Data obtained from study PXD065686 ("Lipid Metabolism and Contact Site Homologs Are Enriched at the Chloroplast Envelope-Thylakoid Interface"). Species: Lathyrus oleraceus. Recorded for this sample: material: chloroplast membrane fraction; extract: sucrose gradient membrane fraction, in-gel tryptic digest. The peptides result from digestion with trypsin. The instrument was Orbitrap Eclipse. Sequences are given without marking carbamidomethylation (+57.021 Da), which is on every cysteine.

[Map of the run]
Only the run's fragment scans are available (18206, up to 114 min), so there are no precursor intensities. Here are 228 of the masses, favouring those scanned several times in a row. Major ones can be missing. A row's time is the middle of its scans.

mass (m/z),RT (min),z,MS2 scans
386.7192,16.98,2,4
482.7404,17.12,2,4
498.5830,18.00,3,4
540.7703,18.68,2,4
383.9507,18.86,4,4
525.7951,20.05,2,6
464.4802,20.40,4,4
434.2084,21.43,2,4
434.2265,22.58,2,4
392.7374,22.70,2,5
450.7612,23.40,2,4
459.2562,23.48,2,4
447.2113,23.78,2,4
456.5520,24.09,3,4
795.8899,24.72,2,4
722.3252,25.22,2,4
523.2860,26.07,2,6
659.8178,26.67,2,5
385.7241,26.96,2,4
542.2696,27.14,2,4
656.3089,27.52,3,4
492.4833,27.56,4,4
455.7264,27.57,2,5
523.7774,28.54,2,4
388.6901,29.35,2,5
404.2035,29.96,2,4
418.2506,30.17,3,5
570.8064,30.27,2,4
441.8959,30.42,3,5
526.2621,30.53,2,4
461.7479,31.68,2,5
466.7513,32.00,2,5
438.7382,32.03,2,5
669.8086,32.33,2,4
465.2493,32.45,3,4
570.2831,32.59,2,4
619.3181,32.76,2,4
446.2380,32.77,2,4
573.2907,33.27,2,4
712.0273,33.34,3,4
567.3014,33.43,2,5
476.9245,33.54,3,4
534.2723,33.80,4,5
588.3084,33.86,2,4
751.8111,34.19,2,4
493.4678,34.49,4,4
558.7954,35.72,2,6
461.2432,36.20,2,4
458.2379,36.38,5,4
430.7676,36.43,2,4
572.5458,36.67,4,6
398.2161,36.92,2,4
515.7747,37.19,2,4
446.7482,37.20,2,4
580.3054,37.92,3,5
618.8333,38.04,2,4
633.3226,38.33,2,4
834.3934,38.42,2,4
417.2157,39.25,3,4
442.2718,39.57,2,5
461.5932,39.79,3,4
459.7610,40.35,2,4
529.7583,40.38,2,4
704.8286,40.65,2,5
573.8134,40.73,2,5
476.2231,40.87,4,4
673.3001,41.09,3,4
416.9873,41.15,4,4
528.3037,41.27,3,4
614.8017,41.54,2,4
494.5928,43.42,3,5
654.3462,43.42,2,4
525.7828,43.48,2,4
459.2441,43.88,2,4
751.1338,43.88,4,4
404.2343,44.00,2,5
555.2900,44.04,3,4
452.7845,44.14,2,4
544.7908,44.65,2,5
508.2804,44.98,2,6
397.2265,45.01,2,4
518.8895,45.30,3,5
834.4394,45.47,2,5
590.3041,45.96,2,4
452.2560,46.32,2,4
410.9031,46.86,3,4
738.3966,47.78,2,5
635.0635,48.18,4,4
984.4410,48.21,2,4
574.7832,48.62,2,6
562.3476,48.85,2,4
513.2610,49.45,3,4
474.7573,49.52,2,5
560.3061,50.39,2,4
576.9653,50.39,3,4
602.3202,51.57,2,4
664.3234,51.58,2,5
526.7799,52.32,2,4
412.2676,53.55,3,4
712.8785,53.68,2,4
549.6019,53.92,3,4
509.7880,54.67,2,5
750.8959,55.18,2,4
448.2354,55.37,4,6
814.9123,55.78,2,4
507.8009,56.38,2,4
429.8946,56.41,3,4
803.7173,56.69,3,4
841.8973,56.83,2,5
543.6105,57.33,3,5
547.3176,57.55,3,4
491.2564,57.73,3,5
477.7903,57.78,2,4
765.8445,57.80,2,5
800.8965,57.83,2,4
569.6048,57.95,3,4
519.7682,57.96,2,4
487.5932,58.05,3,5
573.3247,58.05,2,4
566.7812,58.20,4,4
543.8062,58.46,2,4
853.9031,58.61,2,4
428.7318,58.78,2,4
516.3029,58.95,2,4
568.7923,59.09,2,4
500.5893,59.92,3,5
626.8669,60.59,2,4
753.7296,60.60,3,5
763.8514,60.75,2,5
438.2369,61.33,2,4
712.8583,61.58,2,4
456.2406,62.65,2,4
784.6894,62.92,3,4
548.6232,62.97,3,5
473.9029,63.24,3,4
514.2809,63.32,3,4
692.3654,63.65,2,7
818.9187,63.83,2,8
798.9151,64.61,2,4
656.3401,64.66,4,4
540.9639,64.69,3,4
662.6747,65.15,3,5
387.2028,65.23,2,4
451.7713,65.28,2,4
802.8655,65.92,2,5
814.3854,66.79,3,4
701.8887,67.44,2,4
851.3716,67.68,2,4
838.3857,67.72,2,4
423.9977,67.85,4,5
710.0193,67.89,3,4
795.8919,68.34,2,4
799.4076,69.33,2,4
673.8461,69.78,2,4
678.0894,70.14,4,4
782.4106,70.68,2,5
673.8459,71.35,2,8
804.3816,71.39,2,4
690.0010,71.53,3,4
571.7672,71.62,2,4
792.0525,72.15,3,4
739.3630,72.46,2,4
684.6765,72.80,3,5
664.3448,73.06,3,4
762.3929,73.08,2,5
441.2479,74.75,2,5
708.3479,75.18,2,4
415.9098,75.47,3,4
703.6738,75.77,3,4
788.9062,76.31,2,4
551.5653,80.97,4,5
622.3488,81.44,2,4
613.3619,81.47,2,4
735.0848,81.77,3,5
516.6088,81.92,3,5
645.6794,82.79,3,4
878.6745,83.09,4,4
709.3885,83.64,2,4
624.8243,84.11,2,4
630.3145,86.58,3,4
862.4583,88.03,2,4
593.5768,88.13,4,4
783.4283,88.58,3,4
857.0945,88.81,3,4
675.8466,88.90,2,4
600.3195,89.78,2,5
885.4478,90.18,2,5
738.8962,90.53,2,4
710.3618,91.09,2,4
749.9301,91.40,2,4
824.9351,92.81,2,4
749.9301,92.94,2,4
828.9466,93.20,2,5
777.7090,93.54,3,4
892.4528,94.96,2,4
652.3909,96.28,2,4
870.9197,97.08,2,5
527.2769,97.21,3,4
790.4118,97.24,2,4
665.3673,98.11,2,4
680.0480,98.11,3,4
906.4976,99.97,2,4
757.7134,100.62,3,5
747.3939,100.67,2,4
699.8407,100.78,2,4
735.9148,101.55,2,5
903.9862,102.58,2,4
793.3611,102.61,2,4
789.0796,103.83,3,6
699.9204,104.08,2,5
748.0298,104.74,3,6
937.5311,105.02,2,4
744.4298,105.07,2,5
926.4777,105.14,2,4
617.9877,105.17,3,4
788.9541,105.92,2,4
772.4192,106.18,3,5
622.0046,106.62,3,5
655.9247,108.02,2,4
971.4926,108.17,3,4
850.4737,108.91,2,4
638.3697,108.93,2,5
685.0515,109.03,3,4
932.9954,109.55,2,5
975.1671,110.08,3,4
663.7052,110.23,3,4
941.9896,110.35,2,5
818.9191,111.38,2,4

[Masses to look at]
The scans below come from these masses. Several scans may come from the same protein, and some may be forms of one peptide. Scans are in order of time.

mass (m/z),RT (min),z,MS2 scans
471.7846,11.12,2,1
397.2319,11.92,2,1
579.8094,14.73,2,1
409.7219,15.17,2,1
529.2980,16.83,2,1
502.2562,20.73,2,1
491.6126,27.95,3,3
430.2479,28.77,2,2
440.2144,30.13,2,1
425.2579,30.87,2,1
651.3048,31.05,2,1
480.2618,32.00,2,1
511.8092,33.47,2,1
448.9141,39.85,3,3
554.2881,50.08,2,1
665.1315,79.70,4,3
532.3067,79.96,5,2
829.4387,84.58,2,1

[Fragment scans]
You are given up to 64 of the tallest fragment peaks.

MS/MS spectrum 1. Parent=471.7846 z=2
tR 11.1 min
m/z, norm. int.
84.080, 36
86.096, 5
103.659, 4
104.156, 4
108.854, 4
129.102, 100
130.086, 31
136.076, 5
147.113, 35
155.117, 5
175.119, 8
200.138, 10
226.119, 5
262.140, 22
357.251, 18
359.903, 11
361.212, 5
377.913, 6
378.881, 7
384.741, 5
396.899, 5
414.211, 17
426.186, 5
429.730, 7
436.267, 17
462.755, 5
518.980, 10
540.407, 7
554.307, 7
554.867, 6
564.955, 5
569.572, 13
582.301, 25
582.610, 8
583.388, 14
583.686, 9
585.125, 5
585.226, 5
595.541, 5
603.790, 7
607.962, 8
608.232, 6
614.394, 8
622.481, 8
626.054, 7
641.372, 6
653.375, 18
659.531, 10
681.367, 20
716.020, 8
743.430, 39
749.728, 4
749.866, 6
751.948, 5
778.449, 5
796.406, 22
What it could be:
#1 AKEKEPLK	80%
#2 anything else	20%
Fragment ions: 84.080 (imm K-NH3); 86.096 (imm L/I); 129.102 (y1-H2O); 130.086 (y1-NH3); 147.113 (y1); 200.138 (b2); 357.251 (y3); 436.267 (y7++); 614.394 (y5); 743.430 (y6); 778.449 (b7-H2O)

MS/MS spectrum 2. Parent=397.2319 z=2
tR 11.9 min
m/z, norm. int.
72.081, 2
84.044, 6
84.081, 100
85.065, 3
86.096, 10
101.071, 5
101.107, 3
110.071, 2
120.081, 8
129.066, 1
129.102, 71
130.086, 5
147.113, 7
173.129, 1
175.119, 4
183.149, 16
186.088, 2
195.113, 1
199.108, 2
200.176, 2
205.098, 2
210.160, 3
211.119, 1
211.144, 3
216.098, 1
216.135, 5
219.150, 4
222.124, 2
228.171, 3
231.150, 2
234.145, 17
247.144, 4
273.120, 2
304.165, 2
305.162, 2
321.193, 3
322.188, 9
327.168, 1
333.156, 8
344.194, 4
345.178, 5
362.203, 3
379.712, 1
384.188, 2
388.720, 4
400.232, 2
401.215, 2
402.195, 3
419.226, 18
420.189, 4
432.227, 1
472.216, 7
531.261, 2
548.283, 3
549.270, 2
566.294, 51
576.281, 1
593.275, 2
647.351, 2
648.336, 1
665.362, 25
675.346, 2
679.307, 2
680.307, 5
What it could be:
#1 KVFGQSK	99%
Protein: SLH domain-containing protein (KIW84_022914, A0A9D4YFH8)
Fragment ions: 72.081 (imm V); 84.044 (imm Q-NH3); 84.081 (imm K-NH3); 101.071 (imm Q); 101.107 (a1); 120.081 (imm F); 129.102 (y1-H2O); 130.086 (y1-NH3); 147.113 (y1); 200.176 (a2); 210.160 (b2-H2O); 211.144 (b2-NH3); 216.135 (y2-H2O); 228.171 (b2); 234.145 (y2); 273.120 (internal GQS); 304.165 (internal VFG); 333.156 (internal FGQ); 344.194 (y3-H2O); 345.178 (y3-NH3); 362.203 (y3); 388.720 (precursor-NH3++); 401.215 (y4-H2O); 402.195 (y4-NH3); 419.226 (y4); 420.189 (internal FGQS); 432.227 (internal VFGQ); 548.283 (y5-H2O); 549.270 (y5-NH3); 566.294 (y5); 647.351 (b6); 648.336 (y6-NH3); 665.362 (y6)

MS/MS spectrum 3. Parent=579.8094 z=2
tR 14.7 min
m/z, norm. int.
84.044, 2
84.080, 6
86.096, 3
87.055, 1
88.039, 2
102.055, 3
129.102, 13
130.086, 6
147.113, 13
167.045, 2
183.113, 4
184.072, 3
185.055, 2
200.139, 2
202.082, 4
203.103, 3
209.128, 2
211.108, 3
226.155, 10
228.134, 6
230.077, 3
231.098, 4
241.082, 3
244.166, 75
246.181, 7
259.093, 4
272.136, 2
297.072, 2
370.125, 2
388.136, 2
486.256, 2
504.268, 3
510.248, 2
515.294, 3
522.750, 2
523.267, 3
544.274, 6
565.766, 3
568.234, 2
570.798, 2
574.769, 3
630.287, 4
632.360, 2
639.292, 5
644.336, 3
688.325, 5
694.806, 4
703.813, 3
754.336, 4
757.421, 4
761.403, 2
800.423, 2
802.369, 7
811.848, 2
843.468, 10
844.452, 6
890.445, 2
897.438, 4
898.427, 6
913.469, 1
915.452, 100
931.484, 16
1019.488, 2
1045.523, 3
What it could be:
#1 LNSSLERDPK	99%
Protein: SLH domain-containing protein (KIW84_022914, A0A9D4YFH8)
Fragment ions: 84.044 (imm E-H2O); 84.080 (imm K-NH3); 86.096 (imm L/I); 87.055 (imm N); 88.039 (imm D); 102.055 (imm E); 129.102 (y1-H2O); 130.086 (y1-NH3); 147.113 (y1); 184.072 (internal NS-H2O); 200.139 (a2); 202.082 (internal NS); 211.108 (b2-NH3); 226.155 (y2-H2O); 228.134 (b2); 244.166 (y2); 272.136 (internal RD); 515.294 (y4); 523.267 (y9++); 570.798 (precursor-H2O++); 757.421 (y6); 800.423 (b7); 844.452 (y7); 897.438 (b8-H2O); 898.427 (b8-NH3); 913.469 (y8-H2O); 915.452 (b8); 931.484 (y8); 1045.523 (y9)

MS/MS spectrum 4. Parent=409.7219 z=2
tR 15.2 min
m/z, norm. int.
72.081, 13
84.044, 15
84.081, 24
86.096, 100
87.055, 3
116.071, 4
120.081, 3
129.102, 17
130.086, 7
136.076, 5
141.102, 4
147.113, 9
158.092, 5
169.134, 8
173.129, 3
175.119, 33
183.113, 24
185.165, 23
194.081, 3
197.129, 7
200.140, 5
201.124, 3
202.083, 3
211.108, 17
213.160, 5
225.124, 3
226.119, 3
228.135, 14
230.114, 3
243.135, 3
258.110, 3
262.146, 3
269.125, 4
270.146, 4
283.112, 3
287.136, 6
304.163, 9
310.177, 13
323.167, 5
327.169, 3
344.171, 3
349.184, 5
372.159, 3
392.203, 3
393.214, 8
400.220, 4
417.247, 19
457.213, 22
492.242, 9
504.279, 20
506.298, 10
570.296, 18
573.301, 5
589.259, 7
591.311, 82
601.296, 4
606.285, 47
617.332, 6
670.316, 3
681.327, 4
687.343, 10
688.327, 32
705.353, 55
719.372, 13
Against scan 3, this peptide measures about 340.17 Da lighter. The peaks in common include scan 3's b2. Moved by the same mass: scan 3's y4 to 175.119 (y1 here), y6 to 417.247 (y3 here), y7 to 504.279 (y4 here), y8 to 591.311 (y5 here), y9 to 705.353 (y6 here).
What it could be:
#1 LNSSLER	99%
Protein: SLH domain-containing protein (KIW84_022914, A0A9D4YFH8)
Fragment ions: 84.044 (imm E-H2O); 86.096 (imm L/I); 87.055 (imm N); 158.092 (y1-NH3); 173.129 (internal SL-CO); 175.119 (y1); 183.113 (internal SL-H2O); 200.140 (a2); 201.124 (internal SL); 202.083 (internal NS); 211.108 (b2-NH3); 225.124 (internal LE-H2O); 228.135 (b2); 243.135 (internal LE); 287.136 (y2-NH3); 304.163 (y2); 400.220 (y3-NH3); 417.247 (y3); 504.279 (y4); 573.301 (y5-H2O); 591.311 (y5); 687.343 (y6-H2O); 688.327 (y6-NH3); 705.353 (y6)

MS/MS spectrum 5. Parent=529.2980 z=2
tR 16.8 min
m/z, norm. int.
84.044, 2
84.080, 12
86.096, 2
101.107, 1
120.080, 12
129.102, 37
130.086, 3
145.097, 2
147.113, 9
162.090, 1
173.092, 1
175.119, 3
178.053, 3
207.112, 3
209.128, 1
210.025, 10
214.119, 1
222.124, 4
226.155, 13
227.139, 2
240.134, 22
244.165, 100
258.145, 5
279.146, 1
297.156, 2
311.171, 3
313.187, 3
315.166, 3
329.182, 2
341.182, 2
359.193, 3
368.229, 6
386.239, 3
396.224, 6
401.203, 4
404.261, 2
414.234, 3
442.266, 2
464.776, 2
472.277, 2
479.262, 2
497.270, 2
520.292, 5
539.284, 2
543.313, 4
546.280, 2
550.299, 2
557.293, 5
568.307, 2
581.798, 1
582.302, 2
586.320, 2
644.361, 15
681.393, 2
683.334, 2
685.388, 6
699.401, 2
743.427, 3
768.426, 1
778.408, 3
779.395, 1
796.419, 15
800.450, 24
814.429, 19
What it could be:
#1 EKGVTALDPK	99%
Protein: Phosphoribulokinase (KIW84_024088, A0A9D4YIG8)
Fragment ions: 84.044 (imm E-H2O); 84.080 (imm K-NH3); 86.096 (imm L/I); 101.107 (imm K); 129.102 (y1-H2O); 130.086 (y1-NH3); 145.097 (internal TA-CO); 147.113 (y1); 173.092 (internal TA); 226.155 (y2-H2O); 227.139 (y2-NH3); 240.134 (b2-H2O); 244.165 (y2); 258.145 (b2); 297.156 (b3-H2O); 315.166 (b3); 329.182 (internal GVTA); 341.182 (y3-H2O); 359.193 (y3); 386.239 (a4); 396.224 (b4-H2O); 401.203 (internal TALD); 414.234 (b4); 464.776 (y9++); 472.277 (y4); 497.270 (b5-H2O); 520.292 (precursor-H2O++); 543.313 (y5); 568.307 (b6-H2O); 586.320 (b6); 644.361 (y6); 681.393 (b7-H2O); 699.401 (b7); 743.427 (y7); 796.419 (b8-H2O); 800.450 (y8); 814.429 (b8)

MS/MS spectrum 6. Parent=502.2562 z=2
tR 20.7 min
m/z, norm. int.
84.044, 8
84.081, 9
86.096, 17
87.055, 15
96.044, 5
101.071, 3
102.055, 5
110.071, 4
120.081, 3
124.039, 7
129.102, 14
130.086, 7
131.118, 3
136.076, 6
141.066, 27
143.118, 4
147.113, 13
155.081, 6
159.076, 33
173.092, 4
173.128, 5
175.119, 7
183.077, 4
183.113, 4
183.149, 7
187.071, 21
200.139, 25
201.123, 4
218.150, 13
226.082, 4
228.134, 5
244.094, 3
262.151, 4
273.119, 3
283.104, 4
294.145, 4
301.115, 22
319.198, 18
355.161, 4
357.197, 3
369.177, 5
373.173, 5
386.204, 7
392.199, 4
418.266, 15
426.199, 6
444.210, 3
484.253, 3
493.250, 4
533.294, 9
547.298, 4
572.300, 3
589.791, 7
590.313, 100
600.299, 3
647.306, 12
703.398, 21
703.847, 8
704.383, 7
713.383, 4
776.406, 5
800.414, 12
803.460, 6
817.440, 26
What it could be:
#1 GENIGDVTAK	99%
Protein: Protein root UVB sensitive 6 (KIW84_040022, A0A9D4X413)
Fragment ions: 84.044 (imm E-H2O); 84.081 (imm K-NH3); 86.096 (imm L/I); 87.055 (imm N); 102.055 (imm E); 129.102 (y1-H2O); 130.086 (y1-NH3); 147.113 (y1); 155.081 (internal TA-H2O); 159.076 (a2); 173.092 (internal TA); 187.071 (b2); 200.139 (y2-H2O); 201.123 (y2-NH3); 218.150 (y2); 226.082 (internal EN-H2O); 228.134 (internal NI); 244.094 (internal EN); 273.119 (a3); 283.104 (b3-H2O); 301.115 (b3); 319.198 (y3); 373.173 (internal GDVT); 418.266 (y4); 493.250 (precursor-H2O++); 533.294 (y5); 572.300 (y6-H2O); 590.313 (y6); 703.398 (y7); 800.414 (y8-NH3); 817.440 (y8)

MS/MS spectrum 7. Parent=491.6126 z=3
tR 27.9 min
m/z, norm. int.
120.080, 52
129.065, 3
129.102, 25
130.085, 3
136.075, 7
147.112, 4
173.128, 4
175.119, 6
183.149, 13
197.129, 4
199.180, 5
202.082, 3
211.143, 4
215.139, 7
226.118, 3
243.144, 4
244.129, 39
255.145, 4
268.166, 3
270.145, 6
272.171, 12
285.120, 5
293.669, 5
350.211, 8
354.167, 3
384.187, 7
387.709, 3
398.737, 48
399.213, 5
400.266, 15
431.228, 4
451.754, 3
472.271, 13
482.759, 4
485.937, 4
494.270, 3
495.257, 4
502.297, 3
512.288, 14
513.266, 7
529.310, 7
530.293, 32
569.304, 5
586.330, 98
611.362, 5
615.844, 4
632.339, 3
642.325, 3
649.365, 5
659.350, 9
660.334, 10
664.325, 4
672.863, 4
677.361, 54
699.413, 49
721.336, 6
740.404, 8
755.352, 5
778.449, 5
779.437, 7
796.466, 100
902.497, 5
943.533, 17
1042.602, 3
What it could be:
#1 KNSTVFPLGEKPR	99%
Protein: Uncharacterized protein (KIW84_055685, A0A9D4WZ95)
Fragment ions: 120.080 (imm F); 175.119 (y1); 183.149 (internal PL-CO); 202.082 (internal NS); 211.143 (internal PL); 226.118 (b2-NH3); 243.144 (b2); 255.145 (y2-NH3); 268.166 (internal PLG); 272.171 (y2); 293.669 (y5++); 350.211 (y6++); 387.709 (b7++); 398.737 (y7++); 400.266 (y3); 431.228 (b4); 472.271 (y8++); 485.937 (precursor-NH3+++); 502.297 (a5); 513.266 (b5-NH3); 529.310 (y4); 530.293 (b5); 569.304 (y5-NH3); 586.330 (y5); 615.844 (y11++); 649.365 (a6); 659.350 (b6-H2O); 660.334 (b6-NH3); 672.863 (y12++); 677.361 (b6); 699.413 (y6); 778.449 (y7-H2O); 779.437 (y7-NH3); 796.466 (y7); 943.533 (y8); 1042.602 (y9)

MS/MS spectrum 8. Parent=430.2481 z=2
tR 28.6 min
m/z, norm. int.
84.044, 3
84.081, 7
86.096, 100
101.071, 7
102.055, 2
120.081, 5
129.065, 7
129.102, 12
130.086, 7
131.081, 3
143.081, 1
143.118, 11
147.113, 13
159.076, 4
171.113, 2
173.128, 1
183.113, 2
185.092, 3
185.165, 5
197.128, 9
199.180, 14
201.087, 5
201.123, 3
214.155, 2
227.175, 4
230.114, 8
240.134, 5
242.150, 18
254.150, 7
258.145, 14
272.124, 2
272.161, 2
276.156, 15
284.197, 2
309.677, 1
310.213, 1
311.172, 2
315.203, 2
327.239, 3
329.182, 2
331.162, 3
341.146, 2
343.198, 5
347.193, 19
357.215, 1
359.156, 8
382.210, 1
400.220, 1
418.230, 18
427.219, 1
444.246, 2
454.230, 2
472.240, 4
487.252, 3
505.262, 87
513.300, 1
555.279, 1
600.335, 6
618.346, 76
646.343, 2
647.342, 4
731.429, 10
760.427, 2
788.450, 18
What it could be:
#1 AGLLSAAEK	99%
Protein: Uncharacterized protein (KIW84_055685, A0A9D4WZ95)
Fragment ions: 84.044 (imm E-H2O); 84.081 (imm K-NH3); 86.096 (imm L/I); 101.071 (a2); 102.055 (imm E); 129.065 (b2); 129.102 (y1-H2O); 130.086 (y1-NH3); 131.081 (internal SA-CO); 143.081 (internal AA); 143.118 (internal GL-CO); 147.113 (y1); 159.076 (internal SA); 171.113 (internal GL); 173.128 (internal LS-CO); 183.113 (internal LS-H2O); 199.180 (internal LL-CO); 201.087 (internal AE); 201.123 (internal LS); 214.155 (a3); 227.175 (internal LL); 230.114 (internal SAA); 242.150 (b3); 254.150 (internal LSA-H2O); 258.145 (y2-H2O); 272.124 (internal AAE); 272.161 (internal LSA); 276.156 (y2); 284.197 (internal GLL); 309.677 (y6++); 329.182 (y3-H2O); 343.198 (internal LSAA); 347.193 (y3); 357.215 (y7-H2O++); 359.156 (internal SAAE); 400.220 (y4-H2O); 418.230 (y4); 487.252 (y5-H2O); 505.262 (y5); 513.300 (b6); 600.335 (y6-H2O); 618.346 (y6); 731.429 (y7); 788.450 (y8)

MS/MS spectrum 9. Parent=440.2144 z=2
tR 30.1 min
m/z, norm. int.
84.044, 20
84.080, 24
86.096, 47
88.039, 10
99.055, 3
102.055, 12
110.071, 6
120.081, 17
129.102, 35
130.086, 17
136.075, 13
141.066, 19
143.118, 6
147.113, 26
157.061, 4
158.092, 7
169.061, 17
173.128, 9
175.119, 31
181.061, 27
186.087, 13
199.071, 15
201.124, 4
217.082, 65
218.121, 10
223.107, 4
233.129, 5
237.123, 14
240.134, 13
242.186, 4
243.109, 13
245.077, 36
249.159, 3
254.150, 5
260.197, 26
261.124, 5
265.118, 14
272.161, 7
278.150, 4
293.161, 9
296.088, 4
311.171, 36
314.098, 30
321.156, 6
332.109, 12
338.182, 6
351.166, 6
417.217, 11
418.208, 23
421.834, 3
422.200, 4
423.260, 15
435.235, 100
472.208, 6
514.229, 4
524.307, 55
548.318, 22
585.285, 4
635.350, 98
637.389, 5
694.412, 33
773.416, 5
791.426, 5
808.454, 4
What it could be:
#1 DESLPYR	99%
Protein: Protein PLASTID TRANSCRIPTIONALLY ACTIVE 7 (KIW84_052356, A0A9D5AF15)
Fragment ions: 84.044 (imm E-H2O); 86.096 (imm L/I); 88.039 (a1); 102.055 (imm E); 136.075 (imm Y); 158.092 (y1-NH3); 173.128 (internal SL-CO); 175.119 (y1); 201.124 (internal SL); 217.082 (a2); 233.129 (internal PY-CO); 245.077 (b2); 261.124 (internal PY); 314.098 (b3-H2O); 321.156 (y2-NH3); 332.109 (b3); 338.182 (y2); 418.208 (y3-NH3); 435.235 (y3); 548.318 (y4); 635.350 (y5)
Looks chimeric with: ANGITYLK (2+), giving 147.113 (y1); 186.087 (b2); 243.109 (b3); 260.197 (y2); 423.260 (y3); 524.307 (y4); 637.389 (y5); 694.412 (y6); 808.454 (y7)

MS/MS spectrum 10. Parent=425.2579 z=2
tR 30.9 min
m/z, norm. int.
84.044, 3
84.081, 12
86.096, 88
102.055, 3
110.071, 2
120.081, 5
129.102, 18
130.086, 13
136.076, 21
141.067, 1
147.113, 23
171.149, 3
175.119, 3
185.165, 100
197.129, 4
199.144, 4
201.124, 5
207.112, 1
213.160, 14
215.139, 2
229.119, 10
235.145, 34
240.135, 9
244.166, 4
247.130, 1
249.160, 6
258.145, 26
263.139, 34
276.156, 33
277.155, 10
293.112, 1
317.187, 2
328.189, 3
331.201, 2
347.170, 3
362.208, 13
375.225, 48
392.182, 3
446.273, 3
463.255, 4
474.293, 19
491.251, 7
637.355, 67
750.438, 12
What it could be:
#1 VIYVVEK	99%
Protein: SLH domain-containing protein (KIW84_022914, A0A9D4YFH8)
Fragment ions: 84.044 (imm E-H2O); 84.081 (imm K-NH3); 86.096 (imm L/I); 102.055 (imm E); 129.102 (y1-H2O); 130.086 (y1-NH3); 136.076 (imm Y); 147.113 (y1); 171.149 (internal VV-CO); 185.165 (a2); 199.144 (internal VV); 201.124 (internal VE-CO); 213.160 (b2); 229.119 (internal VE); 235.145 (internal YV-CO); 249.160 (internal IY-CO); 258.145 (y2-H2O); 263.139 (internal YV); 276.156 (y2); 277.155 (internal IY); 328.189 (internal VVE); 362.208 (internal YVV); 375.225 (y3); 474.293 (y4); 491.251 (internal YVVE); 637.355 (y5); 750.438 (y6)

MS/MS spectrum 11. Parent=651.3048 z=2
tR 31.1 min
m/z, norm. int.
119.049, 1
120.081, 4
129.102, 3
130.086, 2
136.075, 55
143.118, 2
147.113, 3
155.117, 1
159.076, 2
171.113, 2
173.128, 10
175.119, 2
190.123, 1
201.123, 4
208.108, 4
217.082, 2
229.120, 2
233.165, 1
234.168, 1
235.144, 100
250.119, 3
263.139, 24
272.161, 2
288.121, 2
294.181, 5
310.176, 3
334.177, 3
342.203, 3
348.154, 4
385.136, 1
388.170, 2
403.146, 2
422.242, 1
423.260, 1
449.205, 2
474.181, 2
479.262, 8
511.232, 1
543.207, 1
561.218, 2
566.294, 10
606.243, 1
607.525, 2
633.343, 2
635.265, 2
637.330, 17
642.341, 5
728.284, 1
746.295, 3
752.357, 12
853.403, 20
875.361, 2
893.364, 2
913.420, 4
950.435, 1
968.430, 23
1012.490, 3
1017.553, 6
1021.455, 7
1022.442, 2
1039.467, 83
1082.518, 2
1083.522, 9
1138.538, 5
What it could be:
#1 YVADTDASGQFK	99%
Protein: Protein root UVB sensitive 6 (KIW84_040022, A0A9D4X413)
Fragment ions: 120.081 (imm F); 129.102 (y1-H2O); 130.086 (y1-NH3); 136.075 (imm Y); 143.118 (internal VA-CO); 147.113 (y1); 159.076 (internal AS); 171.113 (internal VA); 217.082 (internal DT); 235.144 (a2); 263.139 (b2); 288.121 (internal ADT); 294.181 (y2); 334.177 (b3); 403.146 (internal ADTD); 422.242 (y3); 449.205 (b4); 479.262 (y4); 511.232 (y10-H2O++); 566.294 (y5); 637.330 (y6); 752.357 (y7); 853.403 (y8); 968.430 (y9); 1021.455 (y10-H2O); 1022.442 (y10-NH3); 1039.467 (y10); 1138.538 (y11)

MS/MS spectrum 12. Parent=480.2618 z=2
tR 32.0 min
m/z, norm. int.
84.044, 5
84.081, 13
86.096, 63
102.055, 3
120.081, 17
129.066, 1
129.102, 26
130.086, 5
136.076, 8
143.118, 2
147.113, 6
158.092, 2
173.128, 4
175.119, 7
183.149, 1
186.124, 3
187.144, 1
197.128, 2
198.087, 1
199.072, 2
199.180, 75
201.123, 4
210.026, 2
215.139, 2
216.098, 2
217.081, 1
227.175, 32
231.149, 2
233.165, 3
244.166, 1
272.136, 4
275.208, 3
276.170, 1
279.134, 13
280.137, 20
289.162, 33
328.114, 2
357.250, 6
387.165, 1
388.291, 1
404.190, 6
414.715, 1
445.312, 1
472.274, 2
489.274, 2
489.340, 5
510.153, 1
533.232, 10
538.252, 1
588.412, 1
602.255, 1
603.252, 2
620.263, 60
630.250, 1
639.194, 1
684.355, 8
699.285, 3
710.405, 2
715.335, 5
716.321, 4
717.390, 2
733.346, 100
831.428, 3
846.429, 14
What it could be:
#1 LLLSEDNR	99%
Protein: Protein PLASTID TRANSCRIPTIONALLY ACTIVE 7 (KIW84_052356, A0A9D5AF15)
Fragment ions: 84.044 (imm E-H2O); 86.096 (imm L/I); 102.055 (imm E); 158.092 (y1-NH3); 173.128 (internal LS-CO); 175.119 (y1); 199.072 (internal SE-H2O); 199.180 (a2); 201.123 (internal LS); 217.081 (internal SE); 227.175 (b2); 272.136 (y2-NH3); 289.162 (y2); 387.165 (y3-NH3); 404.190 (y3); 414.715 (y7-H2O++); 533.232 (y4); 602.255 (y5-H2O); 620.263 (y5); 715.335 (y6-H2O); 716.321 (y6-NH3); 733.346 (y6); 846.429 (y7)

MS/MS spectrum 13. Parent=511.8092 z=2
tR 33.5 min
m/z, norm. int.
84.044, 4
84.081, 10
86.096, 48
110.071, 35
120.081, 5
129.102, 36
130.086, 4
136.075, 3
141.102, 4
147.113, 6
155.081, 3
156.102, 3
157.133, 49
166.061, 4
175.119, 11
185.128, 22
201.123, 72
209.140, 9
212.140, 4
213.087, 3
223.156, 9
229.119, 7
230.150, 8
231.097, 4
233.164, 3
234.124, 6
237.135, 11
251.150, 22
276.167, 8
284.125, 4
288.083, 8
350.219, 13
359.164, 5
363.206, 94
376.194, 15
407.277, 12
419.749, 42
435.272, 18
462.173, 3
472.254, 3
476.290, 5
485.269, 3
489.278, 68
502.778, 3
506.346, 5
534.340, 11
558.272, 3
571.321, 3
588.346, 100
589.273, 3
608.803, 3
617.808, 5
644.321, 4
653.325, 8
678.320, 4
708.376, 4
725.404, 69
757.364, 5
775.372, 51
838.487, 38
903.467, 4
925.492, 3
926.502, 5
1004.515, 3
What it could be:
#1 AILHVLSNR	99%
Protein: Protein PLASTID TRANSCRIPTIONALLY ACTIVE 7 (KIW84_052356, A0A9D5AF15)
Fragment ions: 86.096 (imm L/I); 110.071 (imm H); 157.133 (a2); 175.119 (y1); 185.128 (b2); 201.123 (internal LS); 209.140 (internal HV-CO); 223.156 (internal LH-CO); 237.135 (internal HV); 251.150 (internal LH); 350.219 (internal LHV); 359.164 (y3-NH3); 363.206 (y6++); 376.194 (y3); 407.277 (a4); 419.749 (y7++); 435.272 (b4); 472.254 (y4-NH3); 476.290 (y8++); 489.278 (y4); 506.346 (a5); 534.340 (b5); 571.321 (y5-NH3); 588.346 (y5); 708.376 (y6-NH3); 725.404 (y6); 838.487 (y7)

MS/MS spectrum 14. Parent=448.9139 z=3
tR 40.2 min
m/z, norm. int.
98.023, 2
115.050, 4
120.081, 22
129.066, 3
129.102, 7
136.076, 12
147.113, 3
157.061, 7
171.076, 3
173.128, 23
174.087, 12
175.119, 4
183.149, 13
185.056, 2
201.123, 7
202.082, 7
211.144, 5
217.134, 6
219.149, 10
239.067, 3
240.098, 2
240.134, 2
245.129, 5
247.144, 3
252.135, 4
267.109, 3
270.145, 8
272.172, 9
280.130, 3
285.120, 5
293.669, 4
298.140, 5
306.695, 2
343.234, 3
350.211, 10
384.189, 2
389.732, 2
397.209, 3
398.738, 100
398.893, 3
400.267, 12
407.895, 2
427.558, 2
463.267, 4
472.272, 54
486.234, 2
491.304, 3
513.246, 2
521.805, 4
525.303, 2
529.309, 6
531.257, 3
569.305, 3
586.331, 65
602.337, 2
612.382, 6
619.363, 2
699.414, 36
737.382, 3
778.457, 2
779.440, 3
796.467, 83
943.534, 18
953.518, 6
Compared with scan 7, this peptide measures about 128.10 Da lighter. The peaks in common include scan 7's y5, y5++, y6, y6++, y7, y7++, y8 and y8++.
What it could be:
#1 NSTVFPLGEKPR	99%
Protein: Uncharacterized protein (KIW84_055685, A0A9D4WZ95)
Fragment ions: 120.081 (imm F); 173.128 (internal TV-CO); 174.087 (a2); 175.119 (y1); 183.149 (internal PL-CO); 185.056 (b2-NH3); 201.123 (internal TV); 202.082 (b2); 211.144 (internal PL); 217.134 (internal FP-CO); 219.149 (internal VF-CO); 245.129 (internal FP); 247.144 (internal VF); 272.172 (y2); 285.120 (b3-H2O); 293.669 (y5++); 350.211 (y6++); 384.189 (b4-H2O); 389.732 (y7-H2O++); 397.209 (internal PLGE); 398.738 (y7++); 400.267 (y3); 463.267 (y8-H2O++); 472.272 (y8++); 521.805 (y9++); 525.303 (internal PLGEK); 529.309 (y4); 531.257 (b5-H2O); 569.305 (y5-NH3); 586.331 (y5); 699.414 (y6); 778.457 (y7-H2O); 779.440 (y7-NH3); 796.467 (y7); 943.534 (y8)

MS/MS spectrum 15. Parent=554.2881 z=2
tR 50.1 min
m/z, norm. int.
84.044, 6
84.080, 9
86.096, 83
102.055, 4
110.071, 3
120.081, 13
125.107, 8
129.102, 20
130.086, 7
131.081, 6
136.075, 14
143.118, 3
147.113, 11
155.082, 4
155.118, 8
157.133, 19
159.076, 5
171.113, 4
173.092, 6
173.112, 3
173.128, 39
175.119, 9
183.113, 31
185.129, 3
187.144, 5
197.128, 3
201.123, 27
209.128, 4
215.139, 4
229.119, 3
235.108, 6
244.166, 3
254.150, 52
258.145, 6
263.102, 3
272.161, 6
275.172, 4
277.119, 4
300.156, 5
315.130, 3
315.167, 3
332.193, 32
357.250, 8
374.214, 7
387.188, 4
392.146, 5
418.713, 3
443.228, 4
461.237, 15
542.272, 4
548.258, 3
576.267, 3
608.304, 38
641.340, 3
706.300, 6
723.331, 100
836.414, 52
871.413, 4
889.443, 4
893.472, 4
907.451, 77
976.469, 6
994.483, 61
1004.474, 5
What it could be:
#1 LSAIDFEGQK	99%
Protein: Beta-grasp domain-containing protein (KIW84_034770, A0A9D5B5P0)
Fragment ions: 84.044 (imm E-H2O); 84.080 (imm K-NH3); 86.096 (imm L/I); 102.055 (imm E); 120.081 (imm F); 129.102 (y1-H2O); 130.086 (y1-NH3); 131.081 (internal SA-CO); 147.113 (y1); 157.133 (internal AI-CO); 159.076 (internal SA); 173.128 (a2); 183.113 (b2-H2O); 185.129 (internal AI); 201.123 (b2); 229.119 (internal ID); 235.108 (internal DF-CO); 244.166 (a3); 254.150 (b3-H2O); 258.145 (y2-NH3); 263.102 (internal DF); 272.161 (b3); 275.172 (y2); 277.119 (internal FE); 300.156 (internal AID); 315.130 (internal EGQ); 315.167 (y3-NH3); 332.193 (y3); 387.188 (internal SAID); 392.146 (internal DFE); 418.713 (y7++); 443.228 (y4-H2O); 461.237 (y4); 608.304 (y5); 706.300 (y6-NH3); 723.331 (y6); 836.414 (y7); 889.443 (y8-H2O); 907.451 (y8); 976.469 (y9-H2O); 994.483 (y9)

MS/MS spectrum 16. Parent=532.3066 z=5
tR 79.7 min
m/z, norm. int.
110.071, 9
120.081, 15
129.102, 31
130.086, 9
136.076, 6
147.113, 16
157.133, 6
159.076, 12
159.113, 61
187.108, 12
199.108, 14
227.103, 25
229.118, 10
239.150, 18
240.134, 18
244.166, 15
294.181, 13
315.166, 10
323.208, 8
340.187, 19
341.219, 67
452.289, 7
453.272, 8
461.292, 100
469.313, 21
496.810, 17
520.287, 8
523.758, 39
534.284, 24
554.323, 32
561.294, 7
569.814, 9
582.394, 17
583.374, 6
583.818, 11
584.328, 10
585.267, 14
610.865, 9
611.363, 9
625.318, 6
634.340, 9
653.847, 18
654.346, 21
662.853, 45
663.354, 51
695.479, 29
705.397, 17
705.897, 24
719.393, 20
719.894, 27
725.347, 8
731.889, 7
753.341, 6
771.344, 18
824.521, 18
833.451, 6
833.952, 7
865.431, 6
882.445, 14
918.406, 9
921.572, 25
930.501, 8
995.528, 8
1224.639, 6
What it could be:
#1 SVQKPIYNHVTGLLDAPELIKPPK	99%
Protein: Phosphoribulokinase (KIW84_024088, A0A9D4YIG8)
Fragment ions: 110.071 (imm H); 129.102 (y1-H2O); 130.086 (y1-NH3); 136.076 (imm Y); 147.113 (y1); 159.076 (internal TG); 159.113 (a2); 187.108 (b2); 199.108 (internal PE-CO); 227.103 (internal PE); 229.118 (internal LD); 244.166 (y2); 315.166 (b3); 323.208 (y3-H2O); 340.187 (internal PEL); 341.219 (y3); 452.289 (y4-NH3); 453.272 (internal PELI); 461.292 (y8++); 469.313 (y4); 496.810 (y9++); 534.284 (b9++); 554.323 (y10++); 582.394 (y5); 583.818 (b10++); 610.865 (y11++); 611.363 (y11++ M+1); 634.340 (b11++); 653.847 (b12-H2O++); 654.346 (b12-NH3++); 662.853 (b12++); 663.354 (b12++ M+1); 695.479 (y6); 719.393 (b13++); 719.894 (b13++ M+1); 824.521 (y7); 833.451 (b15++); 833.952 (b15++ M+1); 921.572 (y8); 930.501 (b8)

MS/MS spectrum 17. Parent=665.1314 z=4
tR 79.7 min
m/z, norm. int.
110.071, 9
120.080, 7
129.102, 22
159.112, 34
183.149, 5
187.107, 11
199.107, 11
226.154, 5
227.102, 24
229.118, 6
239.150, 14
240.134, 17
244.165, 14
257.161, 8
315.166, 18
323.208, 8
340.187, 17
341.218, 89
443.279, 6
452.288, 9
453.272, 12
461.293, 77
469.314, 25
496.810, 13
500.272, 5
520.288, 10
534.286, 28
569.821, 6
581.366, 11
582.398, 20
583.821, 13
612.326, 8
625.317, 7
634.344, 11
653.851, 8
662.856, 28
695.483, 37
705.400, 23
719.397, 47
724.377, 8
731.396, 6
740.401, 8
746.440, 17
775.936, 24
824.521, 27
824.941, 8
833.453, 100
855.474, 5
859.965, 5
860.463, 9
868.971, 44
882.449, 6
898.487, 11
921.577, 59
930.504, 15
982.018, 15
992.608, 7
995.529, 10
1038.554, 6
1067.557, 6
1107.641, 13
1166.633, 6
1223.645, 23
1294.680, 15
Same neutral mass as scan 16, in a different charge state and at about the same time. The peaks in common include that scan's y3, y4, y5, y6, y7, y8, y8++ and y9++.
What it could be:
#1 SVQKPIYNHVTGLLDAPELIKPPK	99%
Protein: Phosphoribulokinase (KIW84_024088, A0A9D4YIG8)
Fragment ions: 110.071 (imm H); 129.102 (y1-H2O); 159.112 (a2); 187.107 (b2); 199.107 (internal PE-CO); 226.154 (y2-H2O); 227.102 (internal PE); 229.118 (internal LD); 244.165 (y2); 257.161 (internal QK); 315.166 (b3); 323.208 (y3-H2O); 340.187 (internal PEL); 341.218 (y3); 452.288 (y4-NH3); 453.272 (internal PELI); 461.293 (y8++); 469.314 (y4); 496.810 (y9++); 534.286 (b9++); 581.366 (internal PELIK); 582.398 (y5); 583.821 (b10++); 634.344 (b11++); 653.851 (b12-H2O++); 662.856 (b12++); 695.483 (y6); 719.397 (b13++); 724.377 (internal PIYNHV); 746.440 (y14++); 775.936 (b14++); 824.521 (y7); 824.941 (b15-NH3++); 833.453 (b15++); 859.965 (b16-H2O++); 860.463 (b16-NH3++); 868.971 (b16++); 921.577 (y8); 930.504 (b8); 982.018 (b18++); 992.608 (y9); 1038.554 (b19++); 1067.557 (b9); 1107.641 (y10); 1166.633 (b10)

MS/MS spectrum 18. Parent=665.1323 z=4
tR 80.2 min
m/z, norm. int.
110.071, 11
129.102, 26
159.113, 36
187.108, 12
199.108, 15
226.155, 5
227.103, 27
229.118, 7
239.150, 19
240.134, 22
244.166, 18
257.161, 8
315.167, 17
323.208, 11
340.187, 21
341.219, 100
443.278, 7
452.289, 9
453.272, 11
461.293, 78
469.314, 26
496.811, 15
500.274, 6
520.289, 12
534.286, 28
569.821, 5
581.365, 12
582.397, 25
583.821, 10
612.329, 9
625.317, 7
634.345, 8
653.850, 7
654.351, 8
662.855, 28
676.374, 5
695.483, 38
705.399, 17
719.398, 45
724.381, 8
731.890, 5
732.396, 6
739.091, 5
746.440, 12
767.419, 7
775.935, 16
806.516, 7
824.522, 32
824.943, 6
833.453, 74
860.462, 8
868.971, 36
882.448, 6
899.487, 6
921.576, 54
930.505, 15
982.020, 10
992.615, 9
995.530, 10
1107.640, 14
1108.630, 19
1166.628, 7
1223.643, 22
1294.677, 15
Same neutral mass as scan 16, in a different charge state. The peaks in common include scan 16's y3, y4, y5, y6, y7, y8, y8++ and y9++.
What it could be:
#1 SVQKPIYNHVTGLLDAPELIKPPK	99%
Protein: Phosphoribulokinase (KIW84_024088, A0A9D4YIG8)
Fragment ions: 110.071 (imm H); 129.102 (y1-H2O); 159.113 (a2); 187.108 (b2); 199.108 (internal PE-CO); 226.155 (y2-H2O); 227.103 (internal PE); 229.118 (internal LD); 244.166 (y2); 257.161 (internal QK); 315.167 (b3); 323.208 (y3-H2O); 340.187 (internal PEL); 341.219 (y3); 452.289 (y4-NH3); 453.272 (internal PELI); 461.293 (y8++); 469.314 (y4); 496.811 (y9++); 534.286 (b9++); 581.365 (internal PELIK); 582.397 (y5); 583.821 (b10++); 634.345 (b11++); 653.850 (b12-H2O++); 654.351 (b12-H2O++ M+1); 662.855 (b12++); 695.483 (y6); 719.398 (b13++); 724.381 (internal PIYNHV); 739.091 (y20+++); 746.440 (y14++); 767.419 (b14-NH3++); 775.935 (b14++); 806.516 (y7-H2O); 824.522 (y7); 824.943 (b15-NH3++); 833.453 (b15++); 860.462 (b16-NH3++); 868.971 (b16++); 921.576 (y8); 930.505 (b8); 982.020 (b18++); 992.615 (y9); 1107.640 (y10); 1166.628 (b10)

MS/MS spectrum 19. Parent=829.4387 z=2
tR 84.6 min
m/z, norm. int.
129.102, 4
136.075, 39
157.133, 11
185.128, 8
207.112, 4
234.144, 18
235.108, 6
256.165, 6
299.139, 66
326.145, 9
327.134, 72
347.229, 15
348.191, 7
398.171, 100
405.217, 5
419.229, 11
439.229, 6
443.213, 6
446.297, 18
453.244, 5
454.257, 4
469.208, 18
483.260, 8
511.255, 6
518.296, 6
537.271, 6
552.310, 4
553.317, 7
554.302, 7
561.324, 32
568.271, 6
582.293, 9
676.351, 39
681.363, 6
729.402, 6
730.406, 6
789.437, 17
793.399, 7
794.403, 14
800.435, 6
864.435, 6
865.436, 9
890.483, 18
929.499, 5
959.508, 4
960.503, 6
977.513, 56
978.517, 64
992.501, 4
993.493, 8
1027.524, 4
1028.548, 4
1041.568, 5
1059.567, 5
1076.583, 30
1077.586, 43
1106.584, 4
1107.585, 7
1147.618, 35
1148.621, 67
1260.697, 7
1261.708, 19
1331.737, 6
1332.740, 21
What it could be: no reliable match

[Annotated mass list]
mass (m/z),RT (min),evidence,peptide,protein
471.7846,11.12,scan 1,AKEKEPLK (uncertain),-
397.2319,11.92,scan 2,KVFGQSK,SLH domain-containing protein (A0A9D4YFH8)
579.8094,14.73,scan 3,LNSSLERDPK,SLH domain-containing protein (A0A9D4YFH8)
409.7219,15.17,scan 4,LNSSLER,SLH domain-containing protein (A0A9D4YFH8)
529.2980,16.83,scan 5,EKGVTALDPK,Phosphoribulokinase (A0A9D4YIG8)
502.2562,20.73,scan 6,GENIGDVTAK,Protein root UVB sensitive 6 (A0A9D4X413)
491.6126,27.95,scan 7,KNSTVFPLGEKPR,Uncharacterized protein (A0A9D4WZ95)
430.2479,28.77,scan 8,AGLLSAAEK,Uncharacterized protein (A0A9D4WZ95)
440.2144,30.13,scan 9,DESLPYR,Protein PLASTID TRANSCRIPTIONALLY ACTIVE 7 (A0A9D5AF15)
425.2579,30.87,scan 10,VIYVVEK,SLH domain-containing protein (A0A9D4YFH8)
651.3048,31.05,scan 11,YVADTDASGQFK,Protein root UVB sensitive 6 (A0A9D4X413)
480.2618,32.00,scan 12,LLLSEDNR,Protein PLASTID TRANSCRIPTIONALLY ACTIVE 7 (A0A9D5AF15)
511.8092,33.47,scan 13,AILHVLSNR,Protein PLASTID TRANSCRIPTIONALLY ACTIVE 7 (A0A9D5AF15)
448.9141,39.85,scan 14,NSTVFPLGEKPR,Uncharacterized protein (A0A9D4WZ95)
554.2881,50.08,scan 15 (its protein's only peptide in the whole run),LSAIDFEGQK,Beta-grasp domain-containing protein (A0A9D5B5P0) (rests on one peptide)
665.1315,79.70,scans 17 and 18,SVQKPIYNHVTGLLDAPELIKPPK,Phosphoribulokinase (A0A9D4YIG8)
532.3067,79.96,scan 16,SVQKPIYNHVTGLLDAPELIKPPK,Phosphoribulokinase (A0A9D4YIG8)
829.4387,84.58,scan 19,no label,-

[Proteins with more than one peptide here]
- Scans 2, 3, 4 and 10: 4 peptides of SLH domain-containing protein (KIW84_022914, A0A9D4YFH8). These scans cover residues 184-193, 317-323 and 456-462 of its 527 residues.
- Scans 5, 16, 17 and 18: 2 peptides of Phosphoribulokinase (KIW84_024088, A0A9D4YIG8). These scans cover residues 128-137 and 156-179 of its 410 residues.
- Scans 6 and 11: 2 peptides of Protein root UVB sensitive 6 (KIW84_040022, A0A9D4X413). These scans cover residues 75-86 and 256-265 of its 509 residues.
- Scans 7, 8 and 14: 3 peptides of Uncharacterized protein (KIW84_055685, A0A9D4WZ95). These scans cover residues 56-68 and 95-103 of its 195 residues.
- Scans 9, 12 and 13: 3 peptides of Protein PLASTID TRANSCRIPTIONALLY ACTIVE 7 (KIW84_052356, A0A9D5AF15). These scans cover residues 58-64, 92-99 and 127-135 of its 165 residues.